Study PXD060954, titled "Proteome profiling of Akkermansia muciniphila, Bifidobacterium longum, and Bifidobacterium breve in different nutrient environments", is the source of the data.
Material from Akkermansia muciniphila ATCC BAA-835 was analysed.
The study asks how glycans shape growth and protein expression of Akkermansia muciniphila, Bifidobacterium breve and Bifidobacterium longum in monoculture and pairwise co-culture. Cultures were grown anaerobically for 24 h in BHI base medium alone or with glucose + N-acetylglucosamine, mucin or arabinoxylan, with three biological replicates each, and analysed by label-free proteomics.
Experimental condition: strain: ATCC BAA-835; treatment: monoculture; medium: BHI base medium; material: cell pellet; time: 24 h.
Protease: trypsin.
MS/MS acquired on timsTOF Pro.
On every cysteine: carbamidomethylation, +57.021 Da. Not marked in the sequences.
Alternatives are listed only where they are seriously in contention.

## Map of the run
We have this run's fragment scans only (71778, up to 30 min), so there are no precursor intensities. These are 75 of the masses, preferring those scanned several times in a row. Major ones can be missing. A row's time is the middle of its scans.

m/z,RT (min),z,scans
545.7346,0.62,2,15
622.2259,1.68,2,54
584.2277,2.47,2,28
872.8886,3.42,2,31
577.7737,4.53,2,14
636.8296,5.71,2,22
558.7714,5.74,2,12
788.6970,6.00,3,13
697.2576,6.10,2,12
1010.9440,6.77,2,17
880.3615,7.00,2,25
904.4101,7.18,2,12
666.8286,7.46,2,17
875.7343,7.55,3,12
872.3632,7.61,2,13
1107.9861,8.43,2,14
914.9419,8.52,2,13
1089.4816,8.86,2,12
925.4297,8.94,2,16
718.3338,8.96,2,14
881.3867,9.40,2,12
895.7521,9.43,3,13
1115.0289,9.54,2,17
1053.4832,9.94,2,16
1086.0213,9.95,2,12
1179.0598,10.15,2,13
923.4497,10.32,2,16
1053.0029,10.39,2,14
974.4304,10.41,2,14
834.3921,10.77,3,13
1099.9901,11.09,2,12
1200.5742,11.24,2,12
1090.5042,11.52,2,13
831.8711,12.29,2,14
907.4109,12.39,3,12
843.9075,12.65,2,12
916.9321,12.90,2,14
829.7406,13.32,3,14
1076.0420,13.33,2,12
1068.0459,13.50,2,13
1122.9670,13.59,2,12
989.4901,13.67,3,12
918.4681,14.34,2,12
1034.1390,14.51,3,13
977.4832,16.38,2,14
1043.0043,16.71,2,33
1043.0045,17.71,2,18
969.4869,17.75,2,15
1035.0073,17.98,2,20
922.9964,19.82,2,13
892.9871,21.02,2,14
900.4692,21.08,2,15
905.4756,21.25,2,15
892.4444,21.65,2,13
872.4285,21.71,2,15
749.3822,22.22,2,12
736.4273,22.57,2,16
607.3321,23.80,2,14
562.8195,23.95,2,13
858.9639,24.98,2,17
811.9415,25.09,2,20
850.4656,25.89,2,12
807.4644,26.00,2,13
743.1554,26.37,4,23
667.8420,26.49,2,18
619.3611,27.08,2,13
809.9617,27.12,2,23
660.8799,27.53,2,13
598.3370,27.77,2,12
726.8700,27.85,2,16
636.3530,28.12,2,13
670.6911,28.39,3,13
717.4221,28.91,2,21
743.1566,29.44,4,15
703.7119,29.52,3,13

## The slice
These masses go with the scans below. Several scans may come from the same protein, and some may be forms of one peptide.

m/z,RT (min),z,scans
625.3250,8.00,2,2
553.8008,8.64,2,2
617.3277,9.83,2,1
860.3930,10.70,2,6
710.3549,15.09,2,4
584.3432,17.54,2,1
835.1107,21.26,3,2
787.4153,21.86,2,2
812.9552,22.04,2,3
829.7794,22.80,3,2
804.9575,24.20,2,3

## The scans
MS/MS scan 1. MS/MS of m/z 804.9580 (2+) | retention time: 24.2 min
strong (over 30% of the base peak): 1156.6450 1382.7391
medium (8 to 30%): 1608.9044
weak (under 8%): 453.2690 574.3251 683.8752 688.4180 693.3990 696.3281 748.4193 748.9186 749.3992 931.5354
Interpreted peaks: [(574.3251, "y5"), (931.5354, "y8"), (1156.6450, "y10"), (1382.7391, "y12"), (748.4193, "y13²⁺"), (453.2690, "b4"), (1608.9044, "parent"), (748.9186, "y13²⁺+i")]
Candidate: IIPEPQMLINVVSR
Est. probability: 0.90
Could also be: nothing close
Protein: DNA-directed RNA polymerase, omega subunit (Amuc_1577, B2ULL0)

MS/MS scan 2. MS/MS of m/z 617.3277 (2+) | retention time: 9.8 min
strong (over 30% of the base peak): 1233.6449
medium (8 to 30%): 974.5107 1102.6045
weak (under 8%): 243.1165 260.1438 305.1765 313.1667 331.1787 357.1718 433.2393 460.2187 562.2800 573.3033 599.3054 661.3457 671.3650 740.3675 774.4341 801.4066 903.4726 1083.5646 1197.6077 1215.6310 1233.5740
Interpreted peaks: [(305.1765, "y3"), (433.2393, "y4"), (562.2800, "y5"), (661.3457, "y6"), (774.4341, "y7"), (903.4726, "y8"), (974.5107, "y9"), (1102.6045, "y10"), (260.1438, "b2"), (331.1787, "b3"), (460.2187, "b4"), (573.3033, "b5"), (801.4066, "b7"), (243.1165, "b2-NH3"), (313.1667, "b3-H2O"), (1233.6449, "parent"), (357.1718, "VEQ internal")]
Candidate: MKAELVEQASK
Est. probability: 0.99
Could also be: nothing close
Protein: DNA-directed RNA polymerase, omega subunit (Amuc_1577, B2ULL0)

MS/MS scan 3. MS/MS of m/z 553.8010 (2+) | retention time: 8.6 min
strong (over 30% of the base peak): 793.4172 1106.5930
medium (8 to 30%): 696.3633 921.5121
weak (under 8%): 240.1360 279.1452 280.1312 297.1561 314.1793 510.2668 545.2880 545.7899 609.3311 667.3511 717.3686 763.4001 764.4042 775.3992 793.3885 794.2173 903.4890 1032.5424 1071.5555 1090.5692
Interpreted peaks: [(793.4172, "y7"), (921.5121, "y8"), (314.1793, "b3"), (775.3992, "y7-H2O"), (903.4890, "y8-H2O"), (297.1561, "b3-NH3"), (545.2880, "parent-NH3²⁺"), (1106.5930, "parent")]
Candidate: QGKSAEAFLR
Est. probability: 0.60
Could also be: anything else, 0.40
Protein: Uncharacterized protein (AMLFYP55_00663, A0A6N2U198), if the peptide is right

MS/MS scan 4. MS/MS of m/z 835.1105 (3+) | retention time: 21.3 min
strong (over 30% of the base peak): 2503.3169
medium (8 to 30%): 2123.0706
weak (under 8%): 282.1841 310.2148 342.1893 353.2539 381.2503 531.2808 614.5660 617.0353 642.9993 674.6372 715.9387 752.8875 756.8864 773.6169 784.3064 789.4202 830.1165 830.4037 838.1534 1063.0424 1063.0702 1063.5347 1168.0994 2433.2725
Interpreted peaks: [(789.4202, "y7"), (2123.0706, "y20"), (1168.0994, "y22²⁺"), (282.1841, "b3"), (381.2503, "b4"), (531.2808, "b10²⁺"), (756.8864, "b15-H2O²⁺"), (353.2539, "a4"), (2503.3169, "parent")]
Candidate: APLVPTTPHM[+15.9949]GNANIALTEIIEGK
Est. probability: 0.60
Could also be: anything else, 0.40
Protein: DNA-directed RNA polymerase, omega subunit (Amuc_1577, B2ULL0), if the peptide is right

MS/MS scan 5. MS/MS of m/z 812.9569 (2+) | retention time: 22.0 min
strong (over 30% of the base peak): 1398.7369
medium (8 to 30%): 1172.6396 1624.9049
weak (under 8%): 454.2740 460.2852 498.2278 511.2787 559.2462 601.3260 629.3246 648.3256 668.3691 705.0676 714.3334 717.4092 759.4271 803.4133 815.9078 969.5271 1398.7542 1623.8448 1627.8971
Interpreted peaks: [(460.2852, "y4"), (1172.6396, "y10"), (1398.7369, "y12"), (1624.9049, "parent")]
Candidate: IIPEPQM[+15.9949]LINVVSR
Est. probability: 0.60
Could also be: anything else, 0.40
Protein: DNA-directed RNA polymerase, omega subunit (Amuc_1577, B2ULL0), if the peptide is right

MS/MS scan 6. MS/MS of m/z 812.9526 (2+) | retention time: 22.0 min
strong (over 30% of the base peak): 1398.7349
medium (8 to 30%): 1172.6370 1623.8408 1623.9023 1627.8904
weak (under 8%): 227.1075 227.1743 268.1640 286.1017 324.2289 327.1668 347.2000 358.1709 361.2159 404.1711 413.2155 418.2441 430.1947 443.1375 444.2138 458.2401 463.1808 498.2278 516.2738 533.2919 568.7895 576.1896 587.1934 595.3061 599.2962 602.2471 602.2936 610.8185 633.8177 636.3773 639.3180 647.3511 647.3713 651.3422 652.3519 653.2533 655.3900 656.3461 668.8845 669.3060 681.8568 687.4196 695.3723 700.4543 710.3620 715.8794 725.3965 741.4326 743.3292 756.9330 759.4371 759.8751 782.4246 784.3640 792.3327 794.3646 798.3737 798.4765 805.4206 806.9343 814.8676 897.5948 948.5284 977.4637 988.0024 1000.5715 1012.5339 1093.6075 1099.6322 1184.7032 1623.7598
Interpreted peaks: [(361.2159, "y3"), (687.4196, "y6"), (1172.6370, "y10"), (651.3422, "y11²⁺"), (1398.7349, "y12"), (227.1743, "b2"), (324.2289, "b3")]
Candidate: IIPEPQM[+15.9949]LINVVSR
Est. probability: 0.80
Could also be: anything else, 0.20
Protein: DNA-directed RNA polymerase, omega subunit (Amuc_1577, B2ULL0), if the peptide is right

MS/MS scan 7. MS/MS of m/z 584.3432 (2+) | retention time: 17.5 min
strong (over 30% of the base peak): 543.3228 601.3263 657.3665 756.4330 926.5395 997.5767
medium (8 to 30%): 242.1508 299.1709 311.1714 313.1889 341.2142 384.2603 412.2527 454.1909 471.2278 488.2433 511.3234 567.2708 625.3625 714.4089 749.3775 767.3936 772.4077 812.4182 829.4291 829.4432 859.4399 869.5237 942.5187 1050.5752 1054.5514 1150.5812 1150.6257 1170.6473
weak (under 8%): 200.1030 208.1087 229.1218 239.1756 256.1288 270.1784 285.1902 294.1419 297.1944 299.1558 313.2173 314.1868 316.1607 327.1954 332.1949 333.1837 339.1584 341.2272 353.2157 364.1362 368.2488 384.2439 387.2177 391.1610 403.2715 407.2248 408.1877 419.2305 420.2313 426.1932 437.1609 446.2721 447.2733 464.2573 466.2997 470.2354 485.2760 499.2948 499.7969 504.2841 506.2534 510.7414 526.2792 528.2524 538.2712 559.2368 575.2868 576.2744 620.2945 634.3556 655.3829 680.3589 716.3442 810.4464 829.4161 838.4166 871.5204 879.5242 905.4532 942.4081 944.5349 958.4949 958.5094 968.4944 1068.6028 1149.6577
Interpreted peaks: [(333.1837, "y3"), (446.2721, "y4"), (543.3228, "y5"), (657.3665, "y6"), (756.4330, "y7"), (869.5237, "y8"), (926.5395, "y9"), (997.5767, "y10"), (499.2948, "y10²⁺"), (1068.6028, "y11"), (242.1508, "b3"), (299.1709, "b4"), (412.2527, "b5"), (511.3234, "b6"), (625.3625, "b7"), (316.1607, "y3-NH3"), (384.2603, "a5"), (200.1030, "AAG internal"), (270.1784, "GLV internal"), (311.1714, "VNP internal"), (313.1889, "AAGL internal")]
Candidate: VAAGLVNPLTGR
Est. probability: 0.99
Could also be: nothing close
Protein: FAD dependent oxidoreductase (Amuc_0786, B2UQ85)

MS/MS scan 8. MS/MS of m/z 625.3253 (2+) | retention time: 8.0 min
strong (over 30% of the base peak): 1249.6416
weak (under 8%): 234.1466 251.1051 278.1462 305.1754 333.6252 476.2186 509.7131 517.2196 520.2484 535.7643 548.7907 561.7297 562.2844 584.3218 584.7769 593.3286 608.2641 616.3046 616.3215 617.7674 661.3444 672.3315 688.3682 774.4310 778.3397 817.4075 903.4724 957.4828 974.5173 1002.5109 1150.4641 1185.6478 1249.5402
Compared with scan 2, the neutral mass is about 16.00 Da heavier. Shared peaks include scan 2's y5, y6, y7, y8 and y9. Moved by the same mass: scan 2's b4 to 476.2186, b7 to 817.4075.
Interpreted peaks: [(234.1466, "y2"), (562.2844, "y5"), (661.3444, "y6"), (774.4310, "y7"), (903.4724, "y8"), (974.5173, "y9"), (476.2186, "b4"), (688.3682, "b6"), (817.4075, "b7"), (957.4828, "y9-NH3"), (593.3286, "parent-CH4SO²⁺"), (616.3215, "parent-H2O²⁺"), (1249.6416, "parent")]
Candidate: M[+15.9949]KAELVEQASK
Est. probability: 0.99
Could also be: nothing close
Protein: DNA-directed RNA polymerase, omega subunit (Amuc_1577, B2ULL0)

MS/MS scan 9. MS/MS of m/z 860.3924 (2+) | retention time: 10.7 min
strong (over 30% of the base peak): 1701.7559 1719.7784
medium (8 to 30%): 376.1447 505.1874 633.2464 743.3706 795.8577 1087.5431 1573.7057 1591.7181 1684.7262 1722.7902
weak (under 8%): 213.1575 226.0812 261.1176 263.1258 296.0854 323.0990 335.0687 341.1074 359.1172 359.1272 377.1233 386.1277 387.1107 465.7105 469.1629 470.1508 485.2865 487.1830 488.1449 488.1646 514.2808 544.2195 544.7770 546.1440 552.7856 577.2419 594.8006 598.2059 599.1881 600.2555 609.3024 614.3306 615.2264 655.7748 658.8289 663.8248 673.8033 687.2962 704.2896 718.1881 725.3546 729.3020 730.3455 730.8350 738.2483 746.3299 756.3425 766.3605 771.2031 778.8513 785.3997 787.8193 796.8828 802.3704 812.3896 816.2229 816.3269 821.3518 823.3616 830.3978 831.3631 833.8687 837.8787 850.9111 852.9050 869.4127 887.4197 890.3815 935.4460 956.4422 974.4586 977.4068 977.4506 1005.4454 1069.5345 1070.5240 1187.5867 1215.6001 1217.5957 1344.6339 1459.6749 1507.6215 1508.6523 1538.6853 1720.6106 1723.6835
Interpreted peaks: [(261.1176, "y2"), (376.1447, "y3"), (505.1874, "y4"), (633.2464, "y5"), (746.3299, "y6"), (890.3815, "y8"), (977.4068, "y9"), (1507.6215, "y13"), (213.1575, "b2"), (614.3306, "b5"), (743.3706, "b6"), (830.3978, "b7"), (887.4197, "b8"), (974.4586, "b9"), (1087.5431, "b10"), (1215.6001, "b11"), (1344.6339, "b12"), (1459.6749, "b13"), (730.3455, "b13²⁺"), (1573.7057, "b14"), (359.1172, "y3-NH3"), (487.1830, "y4-H2O"), (488.1646, "y4-NH3"), (615.2264, "y5-H2O"), (729.3020, "y6-NH3"), (816.3269, "y7-NH3"), (725.3546, "b6-H2O"), (812.3896, "b7-H2O"), (869.4127, "b8-H2O"), (956.4422, "b9-H2O"), (1069.5345, "b10-H2O"), (663.8248, "b12-H2O²⁺"), (778.8513, "b14-NH3²⁺"), (1719.7784, "parent")]
Candidate: LVYHTESGSLQEDNQ
Est. probability: 0.99
Could also be: nothing close
Protein: DNA-directed RNA polymerase, omega subunit (Amuc_1577, B2ULL0)

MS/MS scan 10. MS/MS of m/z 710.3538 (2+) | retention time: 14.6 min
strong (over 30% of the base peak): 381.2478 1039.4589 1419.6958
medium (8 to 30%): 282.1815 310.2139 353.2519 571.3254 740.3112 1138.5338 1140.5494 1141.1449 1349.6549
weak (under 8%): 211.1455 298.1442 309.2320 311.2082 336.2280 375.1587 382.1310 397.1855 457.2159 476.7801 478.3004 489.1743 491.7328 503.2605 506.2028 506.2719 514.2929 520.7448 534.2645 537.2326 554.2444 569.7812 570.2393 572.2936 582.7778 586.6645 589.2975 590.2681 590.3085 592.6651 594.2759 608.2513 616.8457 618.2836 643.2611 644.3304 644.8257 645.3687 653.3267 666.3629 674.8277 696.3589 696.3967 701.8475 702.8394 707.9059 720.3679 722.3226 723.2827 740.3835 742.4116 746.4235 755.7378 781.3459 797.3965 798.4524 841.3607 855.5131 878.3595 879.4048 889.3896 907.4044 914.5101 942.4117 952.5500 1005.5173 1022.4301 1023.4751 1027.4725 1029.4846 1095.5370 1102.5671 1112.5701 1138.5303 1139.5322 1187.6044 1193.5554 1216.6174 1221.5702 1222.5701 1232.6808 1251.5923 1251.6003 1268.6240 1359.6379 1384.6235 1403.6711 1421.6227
Interpreted peaks: [(375.1587, "y4"), (506.2028, "y5"), (643.2611, "y6"), (740.3112, "y7"), (841.3607, "y8"), (942.4117, "y9"), (1039.4589, "y10"), (1138.5303, "y11"), (1251.6003, "y12"), (674.8277, "y13²⁺"), (282.1815, "b3"), (381.2478, "b4"), (478.3004, "b5"), (914.5101, "b9"), (1102.5671, "b11"), (1216.6174, "b12"), (644.3304, "b13²⁺"), (489.1743, "y5-NH3"), (723.2827, "y7-NH3"), (1022.4301, "y10-NH3"), (353.2519, "a4"), (701.8475, "parent-NH3²⁺"), (1419.6958, "parent"), (310.2139, "PLV internal"), (534.2645, "PTTPH internal")]
Candidate: APLVPTTPHMGNAN
Est. probability: 0.99
Could also be: nothing close
Protein: DNA-directed RNA polymerase, omega subunit (Amuc_1577, B2ULL0)

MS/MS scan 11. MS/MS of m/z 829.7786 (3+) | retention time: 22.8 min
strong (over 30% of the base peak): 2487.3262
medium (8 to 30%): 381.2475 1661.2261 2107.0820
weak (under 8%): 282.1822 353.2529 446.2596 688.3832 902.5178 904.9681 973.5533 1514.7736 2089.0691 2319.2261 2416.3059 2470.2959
Compared with scan 10, the neutral mass is about 1067.62 Da heavier. Shared peaks include that scan's b3 and b4. Moved by the same mass: that scan's y10 to 2107.0820 (y20 here), y12 to 2319.2261 (y22 here).
Interpreted peaks: [(446.2596, "y4"), (688.3832, "y6"), (902.5178, "y8"), (973.5533, "y9"), (2107.0820, "y20"), (2319.2261, "y22"), (2416.3059, "y23"), (282.1822, "b3"), (381.2475, "b4"), (1514.7736, "b15"), (2089.0691, "y20-H2O"), (353.2529, "a4"), (2487.3262, "parent")]
Candidate: APLVPTTPHMGNANIALTEIIEGK
Est. probability: 0.90
Could also be: nothing close
Protein: DNA-directed RNA polymerase, omega subunit (Amuc_1577, B2ULL0)

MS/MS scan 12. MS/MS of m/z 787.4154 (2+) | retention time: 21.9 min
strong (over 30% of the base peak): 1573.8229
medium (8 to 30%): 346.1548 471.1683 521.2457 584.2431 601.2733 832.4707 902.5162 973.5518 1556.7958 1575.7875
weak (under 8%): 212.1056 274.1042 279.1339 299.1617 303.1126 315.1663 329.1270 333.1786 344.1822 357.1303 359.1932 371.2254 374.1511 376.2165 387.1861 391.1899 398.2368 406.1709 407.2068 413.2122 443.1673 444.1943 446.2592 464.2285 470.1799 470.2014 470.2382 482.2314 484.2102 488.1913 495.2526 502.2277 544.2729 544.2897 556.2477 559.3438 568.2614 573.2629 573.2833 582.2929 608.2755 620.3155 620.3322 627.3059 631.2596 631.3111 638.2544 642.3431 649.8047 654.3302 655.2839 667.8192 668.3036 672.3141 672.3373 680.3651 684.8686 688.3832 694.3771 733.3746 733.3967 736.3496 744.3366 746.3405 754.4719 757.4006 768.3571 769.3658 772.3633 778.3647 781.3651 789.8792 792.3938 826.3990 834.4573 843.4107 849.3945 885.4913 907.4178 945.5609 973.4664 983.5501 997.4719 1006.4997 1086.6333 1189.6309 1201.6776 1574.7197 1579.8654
Compared with scan 11, this peptide measures about 913.50 Da lighter. The peaks in common include that scan's y4, y6, y8 and y9. Moved by the same mass: that scan's b15 to 601.2733 (b6 here).
Interpreted peaks: [(333.1786, "y3"), (446.2592, "y4"), (559.3438, "y5"), (688.3832, "y6"), (902.5162, "y8"), (973.5518, "y9"), (1086.6333, "y10"), (303.1126, "b3"), (374.1511, "b4"), (488.1913, "b5"), (601.2733, "b6"), (672.3141, "b7"), (315.1663, "y3-H2O"), (885.4913, "y8-NH3"), (684.8686, "y13-NH3²⁺"), (470.1799, "b5-H2O"), (471.1683, "b5-NH3"), (584.2431, "b6-NH3"), (655.2839, "b7-NH3"), (768.3571, "b8-NH3"), (997.4719, "b10-H2O"), (346.1548, "a4"), (573.2833, "a6"), (1573.8229, "parent"), (344.1822, "LTE internal"), (413.2122, "NANI internal")]
Candidate: MGNANIALTEIIEGK
Est. probability: 0.99
Could also be: nothing close
Protein: DNA-directed RNA polymerase, omega subunit (Amuc_1577, B2ULL0)

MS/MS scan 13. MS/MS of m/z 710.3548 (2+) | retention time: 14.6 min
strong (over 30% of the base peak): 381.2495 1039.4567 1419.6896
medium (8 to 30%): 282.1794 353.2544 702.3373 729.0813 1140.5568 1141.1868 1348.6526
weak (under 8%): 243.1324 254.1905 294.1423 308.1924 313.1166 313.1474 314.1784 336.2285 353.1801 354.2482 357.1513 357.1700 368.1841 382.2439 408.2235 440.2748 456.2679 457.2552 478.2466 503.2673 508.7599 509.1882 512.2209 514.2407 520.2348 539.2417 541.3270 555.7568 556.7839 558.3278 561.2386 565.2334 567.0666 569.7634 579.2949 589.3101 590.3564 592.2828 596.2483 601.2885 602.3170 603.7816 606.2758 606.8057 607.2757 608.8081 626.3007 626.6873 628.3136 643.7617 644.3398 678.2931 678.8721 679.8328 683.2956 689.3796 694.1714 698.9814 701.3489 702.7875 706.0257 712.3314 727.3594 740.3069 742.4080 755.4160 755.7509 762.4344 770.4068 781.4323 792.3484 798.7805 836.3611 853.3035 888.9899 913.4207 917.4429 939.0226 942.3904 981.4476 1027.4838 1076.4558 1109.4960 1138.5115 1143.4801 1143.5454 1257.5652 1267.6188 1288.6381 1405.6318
Same precursor as scan 10 and at about the same time. Shared peaks include that scan's b3, b4, b13²⁺, y7, y9, y10 and y11.
Interpreted peaks: [(740.3069, "y7"), (942.3904, "y9"), (1039.4567, "y10"), (520.2348, "y10²⁺"), (1138.5115, "y11"), (569.7634, "y11²⁺"), (626.3007, "y12²⁺"), (1348.6526, "y13"), (282.1794, "b3"), (381.2495, "b4"), (608.8081, "b12²⁺"), (644.3398, "b13²⁺"), (357.1513, "y4-H2O"), (254.1905, "a3"), (353.2544, "a4"), (701.3489, "parent-H2O²⁺"), (1419.6896, "parent")]
Candidate: APLVPTTPHMGNAN
Est. probability: 0.99
Could also be: nothing close
Protein: DNA-directed RNA polymerase, omega subunit (Amuc_1577, B2ULL0)

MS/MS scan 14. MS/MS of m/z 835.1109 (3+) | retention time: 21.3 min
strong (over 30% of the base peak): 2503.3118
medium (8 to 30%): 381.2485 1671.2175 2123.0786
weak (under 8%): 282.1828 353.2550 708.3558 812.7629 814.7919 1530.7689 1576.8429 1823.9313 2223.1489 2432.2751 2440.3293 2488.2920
Compared with scan 11, the neutral mass is about 16.00 Da heavier. Shared peaks include scan 11's b3 and b4. Shifted by that mass: that scan's b15 to 1530.7689, y20 to 2123.0786, y23 to 2432.2751.
Interpreted peaks: [(1823.9313, "y17"), (2123.0786, "y20"), (2432.2751, "y23"), (282.1828, "b3"), (381.2485, "b4"), (1530.7689, "b15"), (353.2550, "a4"), (2503.3118, "parent")]
Candidate: APLVPTTPHM[+15.9949]GNANIALTEIIEGK
Est. probability: 0.60
Could also be: anything else, 0.40
Protein: DNA-directed RNA polymerase, omega subunit (Amuc_1577, B2ULL0), if the peptide is right

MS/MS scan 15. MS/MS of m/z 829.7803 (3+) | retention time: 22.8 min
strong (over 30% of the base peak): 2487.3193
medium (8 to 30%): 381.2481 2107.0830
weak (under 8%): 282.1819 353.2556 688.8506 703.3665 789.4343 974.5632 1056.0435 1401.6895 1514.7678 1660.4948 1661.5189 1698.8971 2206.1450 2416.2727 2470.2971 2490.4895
Same precursor as scan 11 and at about the same time. Shared peaks include that scan's b3, b4, b15, y20 and y23.
Interpreted peaks: [(789.4343, "y7"), (2107.0830, "y20"), (2206.1450, "y21"), (2416.2727, "y23"), (282.1819, "b3"), (381.2481, "b4"), (1401.6895, "b14"), (1514.7678, "b15"), (1698.8971, "b17"), (353.2556, "a4"), (2487.3193, "parent")]
Candidate: APLVPTTPHMGNANIALTEIIEGK
Est. probability: 0.90
Could also be: nothing close
Protein: DNA-directed RNA polymerase, omega subunit (Amuc_1577, B2ULL0)

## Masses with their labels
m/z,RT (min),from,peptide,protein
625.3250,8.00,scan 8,M[+15.9949]KAELVEQASK,"DNA-directed RNA polymerase, omega subunit (B2ULL0)"
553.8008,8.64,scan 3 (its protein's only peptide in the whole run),QGKSAEAFLR (uncertain),"Uncharacterized protein (A0A6N2U198), if the peptide is right (rests on one peptide)"
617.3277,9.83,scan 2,MKAELVEQASK,"DNA-directed RNA polymerase, omega subunit (B2ULL0)"
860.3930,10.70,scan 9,LVYHTESGSLQEDNQ,"DNA-directed RNA polymerase, omega subunit (B2ULL0)"
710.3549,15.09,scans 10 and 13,APLVPTTPHMGNAN,"DNA-directed RNA polymerase, omega subunit (B2ULL0)"
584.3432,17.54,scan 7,VAAGLVNPLTGR,FAD dependent oxidoreductase (B2UQ85)
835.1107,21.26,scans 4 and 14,APLVPTTPHM[+15.9949]GNANIALTEIIEGK (uncertain),"DNA-directed RNA polymerase, omega subunit (B2ULL0), if the peptide is right"
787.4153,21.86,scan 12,MGNANIALTEIIEGK,"DNA-directed RNA polymerase, omega subunit (B2ULL0)"
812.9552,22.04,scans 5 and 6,IIPEPQM[+15.9949]LINVVSR (uncertain),"DNA-directed RNA polymerase, omega subunit (B2ULL0), if the peptide is right"
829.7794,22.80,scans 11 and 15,APLVPTTPHMGNANIALTEIIEGK,"DNA-directed RNA polymerase, omega subunit (B2ULL0)"
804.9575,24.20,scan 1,IIPEPQMLINVVSR,"DNA-directed RNA polymerase, omega subunit (B2ULL0)"

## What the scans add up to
- Scans 1, 2, 8, 9, 10, 11, 12, 13 and 15: 6 peptides of DNA-directed RNA polymerase, omega subunit (Amuc_1577, B2ULL0). These scans cover residues 1-25 and 35-73 of its 73 residues. Scans 4, 5, 6 and 14 may belong here too.